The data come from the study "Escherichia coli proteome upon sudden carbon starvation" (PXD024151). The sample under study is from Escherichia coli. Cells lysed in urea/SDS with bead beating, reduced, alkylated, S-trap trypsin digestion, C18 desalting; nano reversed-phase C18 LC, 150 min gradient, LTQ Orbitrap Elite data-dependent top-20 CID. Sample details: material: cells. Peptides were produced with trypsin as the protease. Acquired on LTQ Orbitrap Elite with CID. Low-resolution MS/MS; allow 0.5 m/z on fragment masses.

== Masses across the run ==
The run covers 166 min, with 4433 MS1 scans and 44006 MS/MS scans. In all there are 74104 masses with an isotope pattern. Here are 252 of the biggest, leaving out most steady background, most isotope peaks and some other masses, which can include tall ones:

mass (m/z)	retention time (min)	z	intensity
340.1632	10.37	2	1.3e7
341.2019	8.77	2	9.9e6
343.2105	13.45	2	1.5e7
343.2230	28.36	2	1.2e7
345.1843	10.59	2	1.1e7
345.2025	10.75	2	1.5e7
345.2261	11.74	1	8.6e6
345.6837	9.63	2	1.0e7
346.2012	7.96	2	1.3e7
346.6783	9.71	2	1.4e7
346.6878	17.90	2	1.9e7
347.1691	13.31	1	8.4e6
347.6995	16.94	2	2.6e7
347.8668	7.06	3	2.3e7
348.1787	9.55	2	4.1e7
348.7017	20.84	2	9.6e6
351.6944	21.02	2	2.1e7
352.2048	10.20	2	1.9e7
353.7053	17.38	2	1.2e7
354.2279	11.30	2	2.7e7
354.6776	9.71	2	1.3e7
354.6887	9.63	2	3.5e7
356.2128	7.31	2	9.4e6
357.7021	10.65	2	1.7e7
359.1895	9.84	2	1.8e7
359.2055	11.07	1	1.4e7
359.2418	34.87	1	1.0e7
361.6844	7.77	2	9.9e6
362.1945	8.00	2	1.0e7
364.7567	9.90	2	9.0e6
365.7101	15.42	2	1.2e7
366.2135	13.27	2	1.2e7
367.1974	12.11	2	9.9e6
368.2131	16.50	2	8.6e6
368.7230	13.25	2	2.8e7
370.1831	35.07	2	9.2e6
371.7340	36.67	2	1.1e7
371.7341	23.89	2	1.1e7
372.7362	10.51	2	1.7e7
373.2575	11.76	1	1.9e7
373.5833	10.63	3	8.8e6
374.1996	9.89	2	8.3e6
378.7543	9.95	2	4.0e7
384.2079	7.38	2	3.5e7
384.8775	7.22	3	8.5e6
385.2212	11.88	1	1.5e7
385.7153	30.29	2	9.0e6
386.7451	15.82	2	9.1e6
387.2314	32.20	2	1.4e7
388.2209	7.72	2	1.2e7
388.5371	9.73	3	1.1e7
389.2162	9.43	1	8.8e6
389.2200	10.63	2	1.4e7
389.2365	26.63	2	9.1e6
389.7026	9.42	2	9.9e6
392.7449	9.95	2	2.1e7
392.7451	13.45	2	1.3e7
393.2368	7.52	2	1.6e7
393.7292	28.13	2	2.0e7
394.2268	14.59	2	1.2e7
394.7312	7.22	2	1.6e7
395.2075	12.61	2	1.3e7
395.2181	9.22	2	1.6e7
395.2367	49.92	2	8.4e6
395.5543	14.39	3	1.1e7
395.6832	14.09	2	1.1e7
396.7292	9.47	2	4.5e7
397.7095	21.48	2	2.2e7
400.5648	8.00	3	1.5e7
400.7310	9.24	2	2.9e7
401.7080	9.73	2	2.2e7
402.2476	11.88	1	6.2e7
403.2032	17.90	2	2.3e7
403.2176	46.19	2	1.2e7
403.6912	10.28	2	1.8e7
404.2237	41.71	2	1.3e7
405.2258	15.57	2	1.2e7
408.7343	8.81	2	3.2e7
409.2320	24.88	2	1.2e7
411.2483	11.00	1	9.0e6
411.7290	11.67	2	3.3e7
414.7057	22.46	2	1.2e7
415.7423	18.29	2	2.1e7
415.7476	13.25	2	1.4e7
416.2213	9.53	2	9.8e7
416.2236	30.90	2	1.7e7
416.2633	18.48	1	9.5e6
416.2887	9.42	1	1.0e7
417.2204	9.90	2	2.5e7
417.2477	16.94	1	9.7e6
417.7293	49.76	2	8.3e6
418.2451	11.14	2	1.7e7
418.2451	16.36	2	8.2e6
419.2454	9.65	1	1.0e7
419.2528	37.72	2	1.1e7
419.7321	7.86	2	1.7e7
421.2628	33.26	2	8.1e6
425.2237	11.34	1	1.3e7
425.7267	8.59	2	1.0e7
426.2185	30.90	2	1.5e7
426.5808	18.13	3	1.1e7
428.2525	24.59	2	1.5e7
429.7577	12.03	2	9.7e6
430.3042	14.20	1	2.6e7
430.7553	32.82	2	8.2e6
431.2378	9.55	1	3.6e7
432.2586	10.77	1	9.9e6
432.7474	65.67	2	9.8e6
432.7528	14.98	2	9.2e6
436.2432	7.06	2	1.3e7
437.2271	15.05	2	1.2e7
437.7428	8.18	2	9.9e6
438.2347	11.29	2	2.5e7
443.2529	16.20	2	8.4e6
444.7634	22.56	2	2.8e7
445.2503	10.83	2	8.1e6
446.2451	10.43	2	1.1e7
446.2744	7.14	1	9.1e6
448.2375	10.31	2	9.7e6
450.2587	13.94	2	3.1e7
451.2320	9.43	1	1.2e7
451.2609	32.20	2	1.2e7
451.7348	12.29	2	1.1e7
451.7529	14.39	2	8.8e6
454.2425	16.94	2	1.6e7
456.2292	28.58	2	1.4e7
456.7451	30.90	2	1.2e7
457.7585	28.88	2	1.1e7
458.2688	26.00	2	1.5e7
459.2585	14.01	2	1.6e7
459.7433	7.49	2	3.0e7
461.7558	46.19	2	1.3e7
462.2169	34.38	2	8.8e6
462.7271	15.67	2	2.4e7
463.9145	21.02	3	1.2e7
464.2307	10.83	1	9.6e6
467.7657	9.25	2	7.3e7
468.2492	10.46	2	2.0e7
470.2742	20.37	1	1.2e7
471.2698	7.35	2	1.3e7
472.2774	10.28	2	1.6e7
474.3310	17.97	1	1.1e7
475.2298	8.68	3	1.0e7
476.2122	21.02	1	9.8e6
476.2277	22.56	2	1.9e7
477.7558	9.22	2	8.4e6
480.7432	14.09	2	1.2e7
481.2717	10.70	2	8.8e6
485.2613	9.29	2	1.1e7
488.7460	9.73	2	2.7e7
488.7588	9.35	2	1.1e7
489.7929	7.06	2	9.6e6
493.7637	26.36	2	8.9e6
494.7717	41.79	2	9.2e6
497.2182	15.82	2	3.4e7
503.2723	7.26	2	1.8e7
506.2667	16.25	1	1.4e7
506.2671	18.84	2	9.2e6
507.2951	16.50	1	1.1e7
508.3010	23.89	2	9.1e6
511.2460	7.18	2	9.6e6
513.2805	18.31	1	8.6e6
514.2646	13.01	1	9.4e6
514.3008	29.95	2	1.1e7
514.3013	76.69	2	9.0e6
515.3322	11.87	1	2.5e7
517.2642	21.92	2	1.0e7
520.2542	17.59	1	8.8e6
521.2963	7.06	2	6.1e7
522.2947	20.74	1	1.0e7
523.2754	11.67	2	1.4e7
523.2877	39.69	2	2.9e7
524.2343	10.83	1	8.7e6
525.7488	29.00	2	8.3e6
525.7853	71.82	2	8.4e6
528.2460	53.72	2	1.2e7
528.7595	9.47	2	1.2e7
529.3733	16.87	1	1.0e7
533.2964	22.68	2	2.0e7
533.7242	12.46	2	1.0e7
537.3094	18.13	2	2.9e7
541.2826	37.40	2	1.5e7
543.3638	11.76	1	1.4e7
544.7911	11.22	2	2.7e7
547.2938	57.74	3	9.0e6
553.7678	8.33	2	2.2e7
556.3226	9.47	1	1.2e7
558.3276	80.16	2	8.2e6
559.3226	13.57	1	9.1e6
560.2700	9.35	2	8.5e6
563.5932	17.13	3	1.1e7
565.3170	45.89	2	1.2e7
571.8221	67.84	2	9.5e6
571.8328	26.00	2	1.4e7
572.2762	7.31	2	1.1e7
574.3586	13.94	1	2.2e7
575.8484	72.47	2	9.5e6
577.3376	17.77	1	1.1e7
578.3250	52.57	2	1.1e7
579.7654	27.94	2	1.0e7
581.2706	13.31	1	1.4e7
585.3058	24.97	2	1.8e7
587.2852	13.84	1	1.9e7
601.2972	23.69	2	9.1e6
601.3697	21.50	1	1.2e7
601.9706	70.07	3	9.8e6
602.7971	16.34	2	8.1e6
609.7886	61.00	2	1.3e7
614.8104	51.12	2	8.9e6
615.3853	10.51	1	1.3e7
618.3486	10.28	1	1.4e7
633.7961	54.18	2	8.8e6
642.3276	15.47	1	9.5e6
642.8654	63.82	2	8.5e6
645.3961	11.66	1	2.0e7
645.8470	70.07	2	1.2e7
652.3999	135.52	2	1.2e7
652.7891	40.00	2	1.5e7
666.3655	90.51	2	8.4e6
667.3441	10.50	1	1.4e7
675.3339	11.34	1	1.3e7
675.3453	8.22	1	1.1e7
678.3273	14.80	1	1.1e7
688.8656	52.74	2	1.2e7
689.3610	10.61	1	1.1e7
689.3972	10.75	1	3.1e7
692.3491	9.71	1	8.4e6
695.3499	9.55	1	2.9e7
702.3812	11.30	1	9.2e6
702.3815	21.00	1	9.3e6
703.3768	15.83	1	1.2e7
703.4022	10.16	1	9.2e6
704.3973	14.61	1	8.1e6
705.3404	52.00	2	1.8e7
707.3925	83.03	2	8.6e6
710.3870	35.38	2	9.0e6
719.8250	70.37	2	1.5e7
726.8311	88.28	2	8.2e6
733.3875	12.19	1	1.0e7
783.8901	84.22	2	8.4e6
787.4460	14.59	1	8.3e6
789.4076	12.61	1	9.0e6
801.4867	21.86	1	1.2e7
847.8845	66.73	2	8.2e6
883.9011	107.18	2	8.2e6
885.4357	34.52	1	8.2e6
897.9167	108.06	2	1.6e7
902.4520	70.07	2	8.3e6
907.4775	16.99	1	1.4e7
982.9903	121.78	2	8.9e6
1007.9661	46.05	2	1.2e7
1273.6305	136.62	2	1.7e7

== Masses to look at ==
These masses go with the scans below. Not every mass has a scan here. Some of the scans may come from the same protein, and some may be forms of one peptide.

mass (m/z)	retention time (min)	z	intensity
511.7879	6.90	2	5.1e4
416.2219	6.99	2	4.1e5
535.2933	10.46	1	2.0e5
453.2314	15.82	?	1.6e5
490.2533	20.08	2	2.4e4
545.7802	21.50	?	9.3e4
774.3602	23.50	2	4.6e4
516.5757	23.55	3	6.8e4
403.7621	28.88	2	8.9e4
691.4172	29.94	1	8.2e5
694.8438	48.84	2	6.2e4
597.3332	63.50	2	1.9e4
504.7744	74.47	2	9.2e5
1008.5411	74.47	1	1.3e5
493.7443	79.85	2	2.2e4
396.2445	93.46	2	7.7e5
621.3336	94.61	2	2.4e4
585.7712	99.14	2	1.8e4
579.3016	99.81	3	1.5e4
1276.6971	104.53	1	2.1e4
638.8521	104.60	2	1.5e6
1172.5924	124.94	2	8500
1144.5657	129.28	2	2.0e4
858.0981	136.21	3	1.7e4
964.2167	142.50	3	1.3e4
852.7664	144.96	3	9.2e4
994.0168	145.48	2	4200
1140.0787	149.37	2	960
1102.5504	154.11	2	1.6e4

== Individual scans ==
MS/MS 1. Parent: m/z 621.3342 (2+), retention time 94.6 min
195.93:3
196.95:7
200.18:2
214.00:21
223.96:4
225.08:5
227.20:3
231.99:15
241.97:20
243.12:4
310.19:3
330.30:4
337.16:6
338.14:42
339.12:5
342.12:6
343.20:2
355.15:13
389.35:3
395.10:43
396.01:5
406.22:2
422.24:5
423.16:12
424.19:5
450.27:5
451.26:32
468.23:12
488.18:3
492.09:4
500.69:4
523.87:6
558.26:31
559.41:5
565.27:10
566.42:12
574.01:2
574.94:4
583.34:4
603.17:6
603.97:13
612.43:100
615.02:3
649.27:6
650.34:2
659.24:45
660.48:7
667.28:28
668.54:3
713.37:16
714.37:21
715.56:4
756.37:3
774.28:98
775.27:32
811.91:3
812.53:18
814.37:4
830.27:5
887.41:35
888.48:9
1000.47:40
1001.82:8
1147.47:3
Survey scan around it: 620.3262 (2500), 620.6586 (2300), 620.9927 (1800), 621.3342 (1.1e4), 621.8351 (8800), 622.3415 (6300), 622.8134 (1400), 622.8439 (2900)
Peak labels: 612.43 = prec-H2O++, 774.28 = y6, 659.24 = y5, 395.10 = y3, 338.14 = b3-NH3, 1000.47 = y8, 887.41 = y7, 775.27 = y6 13C, 451.26 = b4-NH3, 558.26 = y4, 667.28 = b6-NH3, 214.00 = a2 or y2-H2O, 241.97 = b2, 231.99 = y2, 355.15 = b3, 468.23 = b4, 565.27 = b5-H2O, 888.48 = y7 13C, 337.16 = b3-H2O, 225.08 = b2-NH3, 450.27 = b4-H2O, 830.27 = b7-NH3, 559.41 = y4 13C, 396.01 = y3 13C, 583.34 = b5, 500.69 = y8++
Likeliest peptide: QILLDTYYGR
Certainty: firm, 99%
Lower-ranked matches: n/a

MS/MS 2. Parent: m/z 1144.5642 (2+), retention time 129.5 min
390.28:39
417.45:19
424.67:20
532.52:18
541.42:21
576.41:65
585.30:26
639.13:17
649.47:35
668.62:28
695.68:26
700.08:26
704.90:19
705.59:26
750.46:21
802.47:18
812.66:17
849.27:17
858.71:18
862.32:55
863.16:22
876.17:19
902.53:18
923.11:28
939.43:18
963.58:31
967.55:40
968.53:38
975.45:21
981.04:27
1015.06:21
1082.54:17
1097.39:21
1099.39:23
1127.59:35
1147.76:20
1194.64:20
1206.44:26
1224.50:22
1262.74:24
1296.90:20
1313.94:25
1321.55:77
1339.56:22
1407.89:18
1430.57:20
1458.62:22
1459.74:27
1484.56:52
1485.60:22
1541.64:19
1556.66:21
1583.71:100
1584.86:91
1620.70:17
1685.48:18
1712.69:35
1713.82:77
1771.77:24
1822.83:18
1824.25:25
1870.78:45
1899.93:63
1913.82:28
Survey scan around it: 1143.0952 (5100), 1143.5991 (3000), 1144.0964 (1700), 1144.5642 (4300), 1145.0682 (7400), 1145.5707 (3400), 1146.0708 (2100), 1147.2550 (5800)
Peak labels: 1583.71 = b13, 1584.86 = b13 13C, 1321.55 = b11, 576.41 = y6, 862.32 = y15++, 1484.56 = b12, 967.55 = y9, 390.28 = y4, 1712.69 = b14, 649.47 = b6-H2O, 1206.44 = b10, 1485.60 = b12 13C, 1458.62 = y13, 975.45 = b8-H2O, 802.47 = a7 or y14-H2O++, 1082.54 = y10
Likeliest peptide: (-17.03)-QILLDTYYGRDYVEGETAAK
Certainty: good, 90%
Lower-ranked matches: n/a

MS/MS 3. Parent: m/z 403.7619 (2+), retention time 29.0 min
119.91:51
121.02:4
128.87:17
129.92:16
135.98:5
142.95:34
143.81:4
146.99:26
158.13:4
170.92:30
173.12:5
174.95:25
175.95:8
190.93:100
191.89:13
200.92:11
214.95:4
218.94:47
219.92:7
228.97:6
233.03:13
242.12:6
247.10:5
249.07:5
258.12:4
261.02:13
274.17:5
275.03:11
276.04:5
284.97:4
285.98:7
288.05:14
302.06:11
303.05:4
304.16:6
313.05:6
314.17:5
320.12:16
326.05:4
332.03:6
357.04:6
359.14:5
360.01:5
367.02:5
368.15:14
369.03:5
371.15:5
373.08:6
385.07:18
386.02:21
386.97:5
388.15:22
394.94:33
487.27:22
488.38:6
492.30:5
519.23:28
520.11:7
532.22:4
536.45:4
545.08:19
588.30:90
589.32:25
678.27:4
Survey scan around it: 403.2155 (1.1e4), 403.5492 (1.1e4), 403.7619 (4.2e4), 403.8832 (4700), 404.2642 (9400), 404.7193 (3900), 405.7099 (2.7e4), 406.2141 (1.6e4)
Peak labels: 190.93 = a2, 588.30 = y5, 119.91 = imm(F), 218.94 = b2, 394.94 = prec-H2O++, 146.99 = y1, 589.32 = y5 13C, 388.15 = y3, 487.27 = y4, 320.12 = b3, 368.15 = y6++, 200.92 = b2-H2O, 302.06 = b3-H2O, 275.03 = y2, 488.38 = y4 13C, 371.15 = y3-NH3, 532.22 = b5, 258.12 = y2-NH3
Likeliest peptide: AFTVIKK
Certainty: firm, 99%
Lower-ranked matches: n/a

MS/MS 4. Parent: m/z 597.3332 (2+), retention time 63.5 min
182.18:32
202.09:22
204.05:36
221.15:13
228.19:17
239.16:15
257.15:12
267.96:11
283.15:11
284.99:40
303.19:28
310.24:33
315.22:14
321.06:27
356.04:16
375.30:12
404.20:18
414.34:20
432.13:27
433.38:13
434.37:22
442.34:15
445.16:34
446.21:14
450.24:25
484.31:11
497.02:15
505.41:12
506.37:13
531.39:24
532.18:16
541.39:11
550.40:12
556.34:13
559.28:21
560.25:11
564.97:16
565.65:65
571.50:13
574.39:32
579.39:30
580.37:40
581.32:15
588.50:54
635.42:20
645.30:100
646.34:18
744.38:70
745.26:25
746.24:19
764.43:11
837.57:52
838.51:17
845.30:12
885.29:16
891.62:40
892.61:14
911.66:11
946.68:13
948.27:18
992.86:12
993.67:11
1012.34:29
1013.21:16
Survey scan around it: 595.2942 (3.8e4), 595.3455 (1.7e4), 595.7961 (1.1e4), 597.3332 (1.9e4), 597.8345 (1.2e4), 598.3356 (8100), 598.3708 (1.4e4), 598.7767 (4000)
Peak labels: 645.30 = y6, 744.38 = y7, 588.50 = prec-H2O++, 284.99 = b3-H2O, 891.62 = y8, 204.05 = y2, 445.16 = y4, 574.39 = y5, 303.19 = b3, 432.13 = b4-H2O, 450.24 = b4, 745.26 = y7 13C, 202.09 = b2, 646.34 = y6 13C, 497.02 = y9++, 315.22 = y3-NH3, 892.61 = y8 13C, 556.34 = y5-H2O
Likeliest peptide: SNTFVAELKGK
Certainty: firm, 99%
Lower-ranked matches: n/a

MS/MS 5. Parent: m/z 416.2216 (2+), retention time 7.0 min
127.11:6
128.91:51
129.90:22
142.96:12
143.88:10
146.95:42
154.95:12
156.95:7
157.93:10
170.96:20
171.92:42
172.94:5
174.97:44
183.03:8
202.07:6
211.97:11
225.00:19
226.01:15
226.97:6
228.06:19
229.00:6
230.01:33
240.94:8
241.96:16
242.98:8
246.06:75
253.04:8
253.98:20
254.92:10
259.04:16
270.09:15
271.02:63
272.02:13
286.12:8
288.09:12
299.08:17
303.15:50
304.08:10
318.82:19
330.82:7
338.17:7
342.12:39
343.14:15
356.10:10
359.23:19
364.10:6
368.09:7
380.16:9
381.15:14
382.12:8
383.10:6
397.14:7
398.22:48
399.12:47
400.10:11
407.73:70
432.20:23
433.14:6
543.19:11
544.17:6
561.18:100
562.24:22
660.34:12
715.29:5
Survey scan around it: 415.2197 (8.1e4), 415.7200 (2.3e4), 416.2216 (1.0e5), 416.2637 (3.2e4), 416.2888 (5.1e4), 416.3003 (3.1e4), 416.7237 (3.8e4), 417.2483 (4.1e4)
Peak labels: 561.18 = y4, 271.02 = b3, 128.91 = y1-H2O, 303.15 = y2, 146.95 = y1, 171.92 = b2, 432.20 = y3, 562.24 = y4 13C, 253.98 = b3-NH3, 359.23 = y6++, 660.34 = y5, 154.95 = b2-NH3, 543.19 = y4-H2O, 286.12 = y2-NH3, 253.04 = b3-H2O, 330.82 = y5++, 433.14 = y3 13C
Likeliest peptide: NGVEERK
Certainty: firm, 99%
Lower-ranked matches: n/a

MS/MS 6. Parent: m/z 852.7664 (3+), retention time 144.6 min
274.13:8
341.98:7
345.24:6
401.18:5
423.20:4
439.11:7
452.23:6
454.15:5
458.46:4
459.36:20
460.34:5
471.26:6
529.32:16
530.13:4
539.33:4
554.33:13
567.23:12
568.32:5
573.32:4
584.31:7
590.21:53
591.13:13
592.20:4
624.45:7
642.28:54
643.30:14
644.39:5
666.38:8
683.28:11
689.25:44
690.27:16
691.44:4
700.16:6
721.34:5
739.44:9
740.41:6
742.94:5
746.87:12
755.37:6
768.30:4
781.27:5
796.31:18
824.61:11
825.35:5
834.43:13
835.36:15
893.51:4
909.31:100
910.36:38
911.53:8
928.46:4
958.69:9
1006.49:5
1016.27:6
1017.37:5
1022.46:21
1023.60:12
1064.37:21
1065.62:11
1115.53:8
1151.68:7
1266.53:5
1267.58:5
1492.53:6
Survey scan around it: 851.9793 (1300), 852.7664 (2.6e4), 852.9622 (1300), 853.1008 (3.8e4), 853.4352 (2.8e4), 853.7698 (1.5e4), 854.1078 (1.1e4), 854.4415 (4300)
Peak labels: 909.31 = y8, 642.28 = b6, 590.21 = y5, 689.25 = y6, 910.36 = y8 13C, 1064.37 = b10, 1022.46 = y9, 459.36 = y4, 690.27 = y6 13C, 529.32 = b5, 835.36 = b8-NH3 or y7-NH3, 643.30 = b6 13C, 834.43 = b8-H2O or y7-H2O, 591.13 = y5 13C, 746.87 = y13++, 1023.60 = y9 13C, 824.61 = b15++, 739.44 = b7, 274.13 = y2, 1151.68 = y10, 1492.53 = y13, 460.34 = y4 13C, 401.18 = b4, 721.34 = b7-H2O, 1266.53 = y11, 530.13 = b5 13C
Likeliest peptide: ADVDKLPIPDPEDELGYVMNAVR
Certainty: firm, 99%
Lower-ranked matches: n/a

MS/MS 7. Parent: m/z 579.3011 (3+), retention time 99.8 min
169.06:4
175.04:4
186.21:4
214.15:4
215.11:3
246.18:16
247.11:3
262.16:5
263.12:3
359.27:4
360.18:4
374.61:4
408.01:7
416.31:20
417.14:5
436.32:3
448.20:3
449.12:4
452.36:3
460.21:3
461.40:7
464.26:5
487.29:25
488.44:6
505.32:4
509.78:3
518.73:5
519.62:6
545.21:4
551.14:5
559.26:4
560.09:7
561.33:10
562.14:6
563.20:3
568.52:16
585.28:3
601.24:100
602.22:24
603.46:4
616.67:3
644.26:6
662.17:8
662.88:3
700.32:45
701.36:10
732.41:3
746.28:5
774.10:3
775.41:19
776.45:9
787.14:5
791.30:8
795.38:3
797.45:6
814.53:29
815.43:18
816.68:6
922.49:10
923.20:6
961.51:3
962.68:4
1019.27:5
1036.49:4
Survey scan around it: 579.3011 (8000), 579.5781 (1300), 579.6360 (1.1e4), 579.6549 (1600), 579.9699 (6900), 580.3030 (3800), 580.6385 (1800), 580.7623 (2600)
Peak labels: 601.24 = y6, 700.32 = y7, 814.53 = y8, 487.29 = y5, 602.22 = y6 13C, 416.31 = y4, 775.41 = b7, 815.43 = y8 13C, 246.18 = y2, 568.52 = b10++, 922.49 = b8, 701.36 = y7 13C, 776.45 = b7 13C, 662.17 = b6, 488.44 = y5 13C, 644.26 = b6-H2O, 417.14 = y4 13C, 518.73 = b9++, 1036.49 = b9, 359.27 = y3, 961.51 = y9, 795.38 = b15++, 460.21 = b4
Likeliest peptide: GMDRSDLFNVNAGIVK
Certainty: firm, 99%
Lower-ranked matches: n/a

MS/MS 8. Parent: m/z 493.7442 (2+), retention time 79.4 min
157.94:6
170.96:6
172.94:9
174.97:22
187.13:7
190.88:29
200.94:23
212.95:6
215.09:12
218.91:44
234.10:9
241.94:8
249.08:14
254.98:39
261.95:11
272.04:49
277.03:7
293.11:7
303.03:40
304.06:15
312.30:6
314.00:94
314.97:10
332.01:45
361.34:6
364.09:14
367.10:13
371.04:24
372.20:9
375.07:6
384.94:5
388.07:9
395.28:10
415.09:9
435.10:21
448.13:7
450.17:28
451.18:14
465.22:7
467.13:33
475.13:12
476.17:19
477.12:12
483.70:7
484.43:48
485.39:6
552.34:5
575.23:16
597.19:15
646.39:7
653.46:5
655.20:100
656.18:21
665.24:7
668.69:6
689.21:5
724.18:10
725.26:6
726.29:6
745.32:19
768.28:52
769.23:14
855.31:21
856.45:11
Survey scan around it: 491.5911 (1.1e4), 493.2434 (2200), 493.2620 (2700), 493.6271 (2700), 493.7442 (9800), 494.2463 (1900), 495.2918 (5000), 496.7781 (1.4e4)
Peak labels: 655.20 = y5, 314.00 = b3-H2O, 768.28 = y6, 272.04 = y2, 484.43 = prec-H2O++, 332.01 = b3, 218.91 = b2, 254.98 = y2-NH3, 190.88 = a2, 200.94 = b2-H2O, 174.97 = y1, 656.18 = y5 13C, 855.31 = y7, 435.10 = y3, 769.23 = y6 13C, 475.13 = y4-NH3, 856.45 = y7 13C, 157.94 = y1-NH3
Likeliest peptide: MSLYGYPR
Certainty: firm, 99%
Lower-ranked matches: n/a

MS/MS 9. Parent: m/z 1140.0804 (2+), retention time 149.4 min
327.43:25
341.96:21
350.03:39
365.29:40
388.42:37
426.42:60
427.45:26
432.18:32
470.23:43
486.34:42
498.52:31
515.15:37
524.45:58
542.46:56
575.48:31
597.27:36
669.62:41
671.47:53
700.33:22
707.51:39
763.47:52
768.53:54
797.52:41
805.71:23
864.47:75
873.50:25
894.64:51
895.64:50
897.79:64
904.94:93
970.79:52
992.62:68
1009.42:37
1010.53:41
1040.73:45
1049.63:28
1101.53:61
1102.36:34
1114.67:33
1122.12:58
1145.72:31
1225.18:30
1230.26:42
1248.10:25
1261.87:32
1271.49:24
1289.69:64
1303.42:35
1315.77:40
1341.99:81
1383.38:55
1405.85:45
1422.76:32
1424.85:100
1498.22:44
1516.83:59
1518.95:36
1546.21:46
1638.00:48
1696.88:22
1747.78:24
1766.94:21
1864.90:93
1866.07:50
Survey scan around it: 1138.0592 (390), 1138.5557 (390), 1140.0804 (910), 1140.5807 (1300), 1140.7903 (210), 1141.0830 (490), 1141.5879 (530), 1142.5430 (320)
Peak labels: nothing assigned
Likeliest peptide: no confident match

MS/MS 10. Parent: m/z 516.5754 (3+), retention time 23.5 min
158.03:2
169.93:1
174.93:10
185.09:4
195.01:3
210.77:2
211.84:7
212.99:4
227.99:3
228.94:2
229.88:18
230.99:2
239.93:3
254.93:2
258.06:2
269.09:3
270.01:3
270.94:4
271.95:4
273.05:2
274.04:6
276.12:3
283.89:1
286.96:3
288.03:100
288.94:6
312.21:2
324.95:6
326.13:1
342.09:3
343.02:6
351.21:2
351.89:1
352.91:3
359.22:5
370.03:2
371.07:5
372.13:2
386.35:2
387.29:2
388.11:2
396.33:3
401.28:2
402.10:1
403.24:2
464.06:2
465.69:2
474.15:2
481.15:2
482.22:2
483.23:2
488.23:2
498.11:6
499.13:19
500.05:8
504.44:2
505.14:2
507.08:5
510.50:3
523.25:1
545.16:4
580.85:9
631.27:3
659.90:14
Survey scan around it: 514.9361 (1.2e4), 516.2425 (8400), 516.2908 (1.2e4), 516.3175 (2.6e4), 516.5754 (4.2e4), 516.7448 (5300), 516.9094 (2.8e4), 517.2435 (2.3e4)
Peak labels: 229.88 = b2, 659.90 = y12++, 174.93 = y1, 580.85 = y10++, 359.22 = y3, 545.16 = y5, 286.96 = b3, 474.15 = y4
Likeliest peptide: DNGTDDQTRADIAR
Certainty: firm, 99%
Lower-ranked matches: n/a

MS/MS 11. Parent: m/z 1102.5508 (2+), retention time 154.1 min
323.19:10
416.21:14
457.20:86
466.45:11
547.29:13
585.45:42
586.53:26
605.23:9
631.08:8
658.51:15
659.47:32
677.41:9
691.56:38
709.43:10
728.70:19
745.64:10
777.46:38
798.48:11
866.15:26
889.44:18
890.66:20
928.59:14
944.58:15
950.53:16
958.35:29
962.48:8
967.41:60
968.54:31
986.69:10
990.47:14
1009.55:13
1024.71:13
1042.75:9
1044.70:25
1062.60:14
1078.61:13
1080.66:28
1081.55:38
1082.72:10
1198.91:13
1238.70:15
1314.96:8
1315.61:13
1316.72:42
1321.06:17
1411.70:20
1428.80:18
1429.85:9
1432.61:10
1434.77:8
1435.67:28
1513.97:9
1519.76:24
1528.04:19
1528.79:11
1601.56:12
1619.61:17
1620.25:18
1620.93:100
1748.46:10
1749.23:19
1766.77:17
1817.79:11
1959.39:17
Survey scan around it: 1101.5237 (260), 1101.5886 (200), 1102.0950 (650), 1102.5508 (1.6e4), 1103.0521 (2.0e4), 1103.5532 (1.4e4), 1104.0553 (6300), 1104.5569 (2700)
Peak labels: 457.20 = y4, 967.41 = y9, 1316.72 = b12-H2O, 585.45 = y5, 1081.55 = y10, 659.47 = b6-H2O, 968.54 = y9 13C, 958.35 = b9-H2O, 1411.70 = y13-NH3, 1528.04 = y14, 1428.80 = y13, 889.44 = b8, 1619.61 = b15, 950.53 = y9-NH3, 658.51 = y12++, 1315.61 = y12, 1082.72 = y10 13C, 1429.85 = y13 13C, 677.41 = b6
Likeliest peptide: (-17.03)-QSPFSFVLSFNPADVQPNAR
Certainty: good, 90%
Lower-ranked matches: n/a

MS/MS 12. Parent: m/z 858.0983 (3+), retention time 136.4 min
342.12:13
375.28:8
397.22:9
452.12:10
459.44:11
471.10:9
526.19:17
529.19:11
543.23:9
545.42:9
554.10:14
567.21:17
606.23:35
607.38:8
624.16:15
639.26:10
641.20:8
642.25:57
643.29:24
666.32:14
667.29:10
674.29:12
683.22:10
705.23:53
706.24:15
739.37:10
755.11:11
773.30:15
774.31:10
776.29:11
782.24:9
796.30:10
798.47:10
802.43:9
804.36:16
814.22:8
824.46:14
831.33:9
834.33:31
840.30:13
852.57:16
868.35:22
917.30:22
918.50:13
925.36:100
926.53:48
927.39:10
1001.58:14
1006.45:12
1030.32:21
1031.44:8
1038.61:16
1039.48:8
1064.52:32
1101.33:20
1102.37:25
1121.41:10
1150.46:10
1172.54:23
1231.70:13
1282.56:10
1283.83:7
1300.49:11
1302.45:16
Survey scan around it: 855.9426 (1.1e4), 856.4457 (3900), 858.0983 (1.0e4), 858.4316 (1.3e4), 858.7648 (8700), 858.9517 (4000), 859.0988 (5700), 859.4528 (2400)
Compared with scan 6, this peptide measures about 16.00 Da heavier. The peaks in common include that scan's b5, b6, b7 and b10. Shifted by that mass: scan 6's y5 to 606.23, y6 to 705.23, y8 to 925.36, y9 to 1038.61, y11 to 1282.56.
Peak labels: 925.36 = y8, 642.25 = b6, 705.23 = y6, 926.53 = y8 13C, 606.23 = y5, 1064.52 = b10, 834.33 = y22+++ or b8-H2O, 643.29 = b6 13C, 917.30 = y16++, 868.35 = y7, 1038.61 = y9, 824.46 = b15++ or a8, 755.11 = y13++, 529.19 = b5, 739.37 = b7, 1150.46 = y10-NH3 or b21++, 1282.56 = y11, 796.30 = y21+++, 607.38 = y5 13C, 1039.48 = y9 13C
Likeliest peptide: ADVDKLPIPDPEDELGYVM(+15.99)NAVR
Certainty: firm, 99%
Lower-ranked matches: n/a

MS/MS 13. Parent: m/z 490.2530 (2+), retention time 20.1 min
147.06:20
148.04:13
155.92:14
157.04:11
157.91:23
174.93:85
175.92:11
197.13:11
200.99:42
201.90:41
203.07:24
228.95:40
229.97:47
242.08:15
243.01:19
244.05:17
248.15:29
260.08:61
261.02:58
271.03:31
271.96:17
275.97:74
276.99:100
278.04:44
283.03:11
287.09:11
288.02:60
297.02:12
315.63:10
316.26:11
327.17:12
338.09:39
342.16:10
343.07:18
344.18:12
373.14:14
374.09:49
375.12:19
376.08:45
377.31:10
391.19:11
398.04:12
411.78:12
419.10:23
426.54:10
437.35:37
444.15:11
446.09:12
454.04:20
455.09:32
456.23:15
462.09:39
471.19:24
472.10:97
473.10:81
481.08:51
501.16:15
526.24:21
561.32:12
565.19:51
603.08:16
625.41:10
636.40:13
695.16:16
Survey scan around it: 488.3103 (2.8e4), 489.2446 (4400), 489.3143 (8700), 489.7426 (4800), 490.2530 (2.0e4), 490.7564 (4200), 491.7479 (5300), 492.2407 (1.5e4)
Peak labels: 472.10 = b5, 174.93 = y1, 481.08 = prec-H2O++, 565.19 = y5, 229.97 = b2, 338.09 = y2, 419.10 = y3-H2O, 398.04 = b4-NH3, 283.03 = y5++
Likeliest peptide: QTNAGAVYR
Certainty: firm, 99%
Lower-ranked matches: n/a

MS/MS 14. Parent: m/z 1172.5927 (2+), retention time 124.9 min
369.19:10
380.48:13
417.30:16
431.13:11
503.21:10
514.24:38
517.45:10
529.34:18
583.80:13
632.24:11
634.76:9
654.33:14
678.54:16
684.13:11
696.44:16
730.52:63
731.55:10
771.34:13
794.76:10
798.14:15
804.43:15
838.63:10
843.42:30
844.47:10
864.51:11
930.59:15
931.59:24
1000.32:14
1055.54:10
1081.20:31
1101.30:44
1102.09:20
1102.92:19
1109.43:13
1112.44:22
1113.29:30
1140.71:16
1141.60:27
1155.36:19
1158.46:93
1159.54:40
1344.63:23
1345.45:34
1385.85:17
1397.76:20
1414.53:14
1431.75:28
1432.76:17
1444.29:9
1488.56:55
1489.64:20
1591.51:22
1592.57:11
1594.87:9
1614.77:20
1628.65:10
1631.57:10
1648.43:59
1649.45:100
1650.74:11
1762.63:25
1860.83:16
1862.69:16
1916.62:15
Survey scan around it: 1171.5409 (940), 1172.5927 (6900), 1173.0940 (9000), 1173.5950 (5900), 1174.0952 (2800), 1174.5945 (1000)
Peak labels: 1158.46 = y12, 730.52 = y7, 1648.43 = y17, 1488.56 = y15, 1101.30 = y11, 1159.54 = y12 13C, 514.24 = y5, 843.42 = y8, 1431.75 = y14, 1344.63 = y13, 1591.51 = y16, 1489.64 = y15 13C, 1614.77 = b17, 1432.76 = y14 13C, 696.44 = b7, 1862.69 = y19, 678.54 = b7-H2O, 930.59 = y9, 1000.32 = b11, 1414.53 = b15, 1592.57 = y16 13C, 369.19 = b4, 1631.57 = y17-NH3, 844.47 = y8 13C, 731.55 = y7 13C
Likeliest peptide: LAPSLTLGCGSWGGNSISENVGPK
Certainty: firm, 99%
Lower-ranked matches: n/a

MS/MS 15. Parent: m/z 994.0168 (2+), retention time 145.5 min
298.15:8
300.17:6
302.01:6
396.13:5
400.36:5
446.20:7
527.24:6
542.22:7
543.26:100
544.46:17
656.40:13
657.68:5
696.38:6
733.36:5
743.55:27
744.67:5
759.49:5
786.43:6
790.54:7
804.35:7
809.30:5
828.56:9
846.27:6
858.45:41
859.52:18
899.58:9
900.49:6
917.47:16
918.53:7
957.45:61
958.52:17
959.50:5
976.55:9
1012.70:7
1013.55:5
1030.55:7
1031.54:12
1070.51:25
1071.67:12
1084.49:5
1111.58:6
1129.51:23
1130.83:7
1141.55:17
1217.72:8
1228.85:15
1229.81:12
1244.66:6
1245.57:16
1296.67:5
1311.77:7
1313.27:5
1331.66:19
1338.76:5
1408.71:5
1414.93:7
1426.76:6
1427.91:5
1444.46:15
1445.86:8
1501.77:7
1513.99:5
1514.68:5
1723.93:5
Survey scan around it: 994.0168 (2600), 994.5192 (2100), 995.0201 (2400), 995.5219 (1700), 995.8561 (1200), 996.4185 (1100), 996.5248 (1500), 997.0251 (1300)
Peak labels: 543.26 = y5, 957.45 = y9, 858.45 = y8, 743.55 = y7, 1070.51 = y10, 1129.51 = b11, 1331.66 = b13, 859.52 = y8 13C, 958.52 = y9 13C, 544.46 = y5 13C, 1141.55 = y11, 917.47 = b9, 1444.46 = b14, 1228.85 = y12, 656.40 = y6, 1071.67 = y10 13C, 1229.81 = y12 13C, 828.56 = b8-H2O, 1414.93 = y13, 1501.77 = y14, 446.20 = y4, 1030.55 = b10, 918.53 = b9 13C, 1426.76 = b14-H2O, 846.27 = b8, 300.17 = b3, 1244.66 = b12, 1111.58 = b11-H2O, 744.67 = y7 13C, 759.49 = b7, 1427.91 = b14-H2O 13C, 1723.93 = b17-H2O
Likeliest peptide: AIDGESWSAIVDSLPSIAR
Certainty: firm, 99%
Lower-ranked matches: n/a

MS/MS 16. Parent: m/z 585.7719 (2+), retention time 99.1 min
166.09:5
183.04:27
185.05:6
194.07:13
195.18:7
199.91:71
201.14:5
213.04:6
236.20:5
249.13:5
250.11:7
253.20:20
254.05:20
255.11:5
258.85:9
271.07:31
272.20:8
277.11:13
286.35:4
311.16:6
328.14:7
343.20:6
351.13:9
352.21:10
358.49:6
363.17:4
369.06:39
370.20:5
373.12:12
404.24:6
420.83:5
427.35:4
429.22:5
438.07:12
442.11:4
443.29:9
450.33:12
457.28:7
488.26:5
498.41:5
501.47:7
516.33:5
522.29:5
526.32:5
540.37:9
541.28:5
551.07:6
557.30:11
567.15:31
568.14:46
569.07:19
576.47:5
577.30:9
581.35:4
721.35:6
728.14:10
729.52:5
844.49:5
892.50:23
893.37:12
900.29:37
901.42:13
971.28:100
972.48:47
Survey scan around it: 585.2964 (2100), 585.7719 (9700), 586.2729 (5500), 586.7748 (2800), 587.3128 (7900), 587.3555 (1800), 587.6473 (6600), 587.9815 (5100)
Peak labels: 971.28 = y9, 199.91 = b2, 900.29 = y8, 271.07 = b3, 183.04 = b2-NH3, 254.05 = b3-NH3, 253.20 = b3-H2O, 901.42 = y8 13C, 450.33 = y4, 728.14 = y6, 443.29 = b5, 250.11 = y2, 328.14 = b4, 311.16 = b4-NH3, 721.35 = b7, 581.35 = y5, 363.17 = y3
Likeliest peptide: AQAGDFMSLCK
Certainty: firm, 99%
Lower-ranked matches: n/a

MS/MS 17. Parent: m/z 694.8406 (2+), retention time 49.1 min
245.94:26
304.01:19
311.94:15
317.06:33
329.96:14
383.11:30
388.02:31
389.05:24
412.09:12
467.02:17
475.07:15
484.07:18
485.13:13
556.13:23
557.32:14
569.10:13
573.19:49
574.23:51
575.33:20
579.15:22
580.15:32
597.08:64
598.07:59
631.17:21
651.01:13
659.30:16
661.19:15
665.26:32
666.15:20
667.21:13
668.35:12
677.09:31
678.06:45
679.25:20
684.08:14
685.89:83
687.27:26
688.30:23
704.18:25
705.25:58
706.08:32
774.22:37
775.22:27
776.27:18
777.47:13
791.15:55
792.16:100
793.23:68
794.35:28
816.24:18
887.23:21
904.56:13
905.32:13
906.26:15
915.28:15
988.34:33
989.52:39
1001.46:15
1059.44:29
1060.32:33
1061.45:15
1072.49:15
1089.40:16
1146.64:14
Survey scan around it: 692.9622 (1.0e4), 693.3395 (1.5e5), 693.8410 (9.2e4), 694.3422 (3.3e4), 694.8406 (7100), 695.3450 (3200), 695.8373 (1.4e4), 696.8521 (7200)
Peak labels: nothing assigned
Likeliest peptide: no peptide assigned

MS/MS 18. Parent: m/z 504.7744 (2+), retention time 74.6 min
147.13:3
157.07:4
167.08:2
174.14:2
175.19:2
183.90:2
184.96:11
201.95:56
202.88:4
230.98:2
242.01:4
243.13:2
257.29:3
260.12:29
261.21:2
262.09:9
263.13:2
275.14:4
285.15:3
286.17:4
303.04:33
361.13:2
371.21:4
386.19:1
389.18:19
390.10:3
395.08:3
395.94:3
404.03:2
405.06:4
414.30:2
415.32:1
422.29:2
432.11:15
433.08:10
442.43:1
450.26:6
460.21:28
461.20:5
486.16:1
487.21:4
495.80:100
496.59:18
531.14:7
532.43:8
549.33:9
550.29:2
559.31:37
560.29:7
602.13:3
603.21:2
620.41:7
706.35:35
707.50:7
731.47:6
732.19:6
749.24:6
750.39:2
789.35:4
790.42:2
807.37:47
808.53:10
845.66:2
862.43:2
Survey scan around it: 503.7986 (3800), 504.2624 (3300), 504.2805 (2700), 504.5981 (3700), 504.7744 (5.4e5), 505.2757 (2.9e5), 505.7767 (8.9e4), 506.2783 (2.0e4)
Compared with scan 4, this peptide measures about 185.12 Da lighter. The peaks in common include that scan's b2, b3 and b4. Shifted by that mass: scan 4's y4 to 260.12 (y2 here), y5 to 389.18 (y3 here), y6 to 460.21 (y4 here), y7 to 559.31 (y5 here), y8 to 706.35 (y6 here).
Peak labels: 495.80 = prec-H2O++, 201.95 = b2, 807.37 = y7, 559.31 = y5, 706.35 = y6, 303.04 = b3, 260.12 = y2, 460.21 = y4, 389.18 = y3, 432.11 = b4-H2O, 184.96 = b2-NH3, 808.53 = y7 13C, 549.33 = b5, 560.29 = y5 13C, 707.50 = y6 13C, 531.14 = b5-H2O, 450.26 = b4, 749.24 = b7, 732.19 = b7-NH3, 789.35 = y7-H2O, 275.14 = a3, 286.17 = b3-NH3, 371.21 = y3-H2O, 147.13 = y1, 390.10 = y3 13C, 285.15 = b3-H2O, 862.43 = b8, 550.29 = b5 13C, 174.14 = a2, 750.39 = b7 13C
Likeliest peptide: SNTFVAELK
Certainty: firm, 99%
Lower-ranked matches: n/a

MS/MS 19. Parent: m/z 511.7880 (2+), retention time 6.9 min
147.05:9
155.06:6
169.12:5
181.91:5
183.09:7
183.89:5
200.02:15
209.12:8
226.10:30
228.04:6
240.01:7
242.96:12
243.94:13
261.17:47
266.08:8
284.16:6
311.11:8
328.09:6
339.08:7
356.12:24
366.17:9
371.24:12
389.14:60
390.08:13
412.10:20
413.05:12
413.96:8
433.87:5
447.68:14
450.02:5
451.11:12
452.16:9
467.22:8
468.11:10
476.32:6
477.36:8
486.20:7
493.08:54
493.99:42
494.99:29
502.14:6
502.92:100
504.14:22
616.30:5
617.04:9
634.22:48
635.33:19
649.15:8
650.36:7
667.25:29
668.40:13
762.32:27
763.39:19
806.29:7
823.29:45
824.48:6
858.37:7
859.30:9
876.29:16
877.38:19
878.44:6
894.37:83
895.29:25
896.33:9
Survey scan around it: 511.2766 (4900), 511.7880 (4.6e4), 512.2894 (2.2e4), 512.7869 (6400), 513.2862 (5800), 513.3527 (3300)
Peak labels: 502.92 = prec-H2O++, 894.37 = y8, 389.14 = y3, 634.22 = b6, 261.17 = y2, 823.29 = y7, 667.25 = y5, 762.32 = b7, 895.29 = y8 13C, 356.12 = b4, 504.14 = y4, 412.10 = y7++, 635.33 = b6 13C, 877.38 = y8-NH3, 876.29 = b8, 200.02 = b2, 447.68 = y8++, 390.08 = y3 13C, 668.40 = y5 13C, 242.96 = y2-H2O, 371.24 = y3-H2O, 859.30 = b8-NH3, 147.05 = y1, 183.09 = b2-NH3, 240.01 = b3-NH3, 339.08 = b4-NH3, 486.20 = y4-H2O, 858.37 = b8-H2O, 806.29 = y7-NH3, 824.48 = y7 13C, 878.44 = y8-NH3 13C, 328.09 = a4, 502.14 = b5-NH3, 616.30 = b6-H2O, 181.91 = b2-H2O
Likeliest peptide: KAGVYDKNK
Certainty: firm, 99%
Lower-ranked matches: n/a

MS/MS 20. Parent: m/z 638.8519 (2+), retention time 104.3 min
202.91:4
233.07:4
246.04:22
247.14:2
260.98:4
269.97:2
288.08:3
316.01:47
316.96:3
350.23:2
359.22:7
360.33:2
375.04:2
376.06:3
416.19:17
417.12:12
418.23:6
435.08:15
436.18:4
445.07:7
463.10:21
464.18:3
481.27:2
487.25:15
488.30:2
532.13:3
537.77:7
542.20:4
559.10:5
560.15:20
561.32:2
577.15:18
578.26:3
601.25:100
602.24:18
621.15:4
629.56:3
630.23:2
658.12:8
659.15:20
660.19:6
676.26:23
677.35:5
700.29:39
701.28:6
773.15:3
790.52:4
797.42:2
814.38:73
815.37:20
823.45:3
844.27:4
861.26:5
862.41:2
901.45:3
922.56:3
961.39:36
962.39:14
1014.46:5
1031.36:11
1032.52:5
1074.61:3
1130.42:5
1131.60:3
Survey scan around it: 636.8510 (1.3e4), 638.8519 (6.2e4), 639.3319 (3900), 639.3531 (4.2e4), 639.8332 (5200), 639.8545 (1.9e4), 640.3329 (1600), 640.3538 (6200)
Compared with scan 7, this peptide measures about 459.19 Da lighter. Shared peaks include that scan's y2, y3, y4, y5, y6, y7, y8 and y9. Shifted by that mass: that scan's b6 to 202.91 (b2 here), b7 to 316.01 (b3 here), b8 to 463.10 (b4 here), b9 to 577.15 (b5 here).
Peak labels: 601.25 = y6, 814.38 = y8, 316.01 = b3, 700.29 = y7, 961.39 = y9, 676.26 = b6, 246.04 = y2, 463.10 = b4, 560.15 = b5-NH3, 815.37 = y8 13C, 659.15 = b6-NH3, 602.24 = y6 13C, 577.15 = b5, 416.19 = y4, 435.08 = a4, 487.25 = y5, 962.39 = y9 13C, 1031.36 = b10, 658.12 = b6-H2O, 537.77 = y10++, 359.22 = y3, 445.07 = b4-H2O, 660.19 = b6-NH3 13C, 701.28 = y7 13C, 861.26 = b8, 1014.46 = b10-NH3, 1130.42 = b11, 677.35 = b6 13C, 559.10 = b5-H2O, 1032.52 = b10 13C, 202.91 = b2, 844.27 = b8-NH3, 1131.60 = b11 13C, 1074.61 = y10, 288.08 = a3, 464.18 = b4 13C, 773.15 = b7-NH3, 578.26 = b5 13C, 488.30 = y5 13C, 481.27 = y9++, 561.32 = b5-NH3 13C, 862.41 = b8 13C, 797.42 = y8-NH3, 360.33 = y3 13C
Likeliest peptide: SDLFNVNAGIVK
Certainty: firm, 99%
Lower-ranked matches: n/a

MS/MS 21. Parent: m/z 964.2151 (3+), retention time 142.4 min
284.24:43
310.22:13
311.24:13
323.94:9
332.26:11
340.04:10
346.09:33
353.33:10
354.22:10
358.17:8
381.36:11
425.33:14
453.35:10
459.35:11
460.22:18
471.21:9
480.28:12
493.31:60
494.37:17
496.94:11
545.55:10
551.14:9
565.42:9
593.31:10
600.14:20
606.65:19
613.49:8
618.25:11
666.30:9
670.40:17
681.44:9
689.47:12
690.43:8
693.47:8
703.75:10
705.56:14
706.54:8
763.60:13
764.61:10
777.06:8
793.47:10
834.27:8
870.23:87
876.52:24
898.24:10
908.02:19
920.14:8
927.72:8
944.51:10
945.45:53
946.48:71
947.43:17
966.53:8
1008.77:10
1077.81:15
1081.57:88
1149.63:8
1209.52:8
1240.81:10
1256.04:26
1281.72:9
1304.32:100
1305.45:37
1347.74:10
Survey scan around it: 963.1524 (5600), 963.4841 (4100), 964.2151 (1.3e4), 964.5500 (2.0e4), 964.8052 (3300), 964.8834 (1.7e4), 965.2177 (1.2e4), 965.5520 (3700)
Peak labels: 1304.32 = y26++, 870.23 = y26+++ or y8, 284.24 = b3, 346.09 = y3, 1256.04 = y25++, 876.52 = b9, 908.02 = y18++, 460.22 = b5-H2O, 763.60 = b8, 689.47 = b14++, 459.35 = y4, 381.36 = b4, 1240.81 = y12, 593.31 = b6, 966.53 = b20-H2O++
Likeliest peptide: VALPPDAVLTVTLSDASLADAPSKVLAQK
Certainty: good, 90%
Lower-ranked matches: n/a

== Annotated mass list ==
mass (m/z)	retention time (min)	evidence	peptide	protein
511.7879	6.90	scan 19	KAGVYDKNK	mdh
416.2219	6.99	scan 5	NGVEERK	mdh
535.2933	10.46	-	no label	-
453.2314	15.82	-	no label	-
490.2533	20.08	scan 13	QTNAGAVYR	mlc
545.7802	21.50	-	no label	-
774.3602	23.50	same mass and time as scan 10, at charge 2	DNGTDDQTRADIAR	tsaD
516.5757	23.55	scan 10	DNGTDDQTRADIAR	tsaD
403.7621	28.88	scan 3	AFTVIKK	hemE
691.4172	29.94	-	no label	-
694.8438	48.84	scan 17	no label	-
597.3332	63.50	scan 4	SNTFVAELKGK	mdh
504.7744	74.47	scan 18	SNTFVAELK	mdh
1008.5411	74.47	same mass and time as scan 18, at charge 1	SNTFVAELK	mdh
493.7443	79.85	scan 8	MSLYGYPR	eptC
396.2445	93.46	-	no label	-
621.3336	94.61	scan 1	QILLDTYYGR	adhE
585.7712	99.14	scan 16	AQAGDFMSLCK	hemE
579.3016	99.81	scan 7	GMDRSDLFNVNAGIVK	mdh
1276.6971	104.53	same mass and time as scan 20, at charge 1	SDLFNVNAGIVK	mdh
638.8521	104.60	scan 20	SDLFNVNAGIVK	mdh
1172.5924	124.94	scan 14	LAPSLTLGCGSWGGNSISENVGPK	adhE
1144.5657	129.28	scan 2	(-17.03)-QILLDTYYGRDYVEGETAAK	adhE
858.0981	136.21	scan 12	ADVDKLPIPDPEDELGYVM(+15.99)NAVR	hemE
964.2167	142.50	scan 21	VALPPDAVLTVTLSDASLADAPSKVLAQK	ybaY
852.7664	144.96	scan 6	ADVDKLPIPDPEDELGYVMNAVR	hemE
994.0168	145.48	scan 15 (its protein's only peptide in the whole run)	AIDGESWSAIVDSLPSIAR	yegU (rests on one peptide)
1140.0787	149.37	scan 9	no label	-
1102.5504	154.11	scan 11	(-17.03)-QSPFSFVLSFNPADVQPNAR	ybaY

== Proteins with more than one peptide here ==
- Scans 1, 2 and 14: 3 peptides of Bifunctional aldehyde-alcohol dehydrogenase AdhE (adhE, P0A9Q8). These scans cover residues 413-436 and 856-875 of its 891 residues.
- Scans 3, 6, 12 and 16: 3 peptides of Uroporphyrinogen decarboxylase (hemE, Q8X6X5). These scans cover residues 41-51, 107-129 and 163-169 of its 354 residues.
- Scans 4, 5, 7, 18, 19 and 20: 6 peptides of Malate dehydrogenase (mdh, P61891). These scans cover residues 84-99, 134-142, 154-164 and 273-279 of its 312 residues.
- Scans 11 and 21: 2 peptides of Uncharacterized lipoprotein YbaY (ybaY, P77717). These scans cover residues 60-88 and 96-115 of its 190 residues.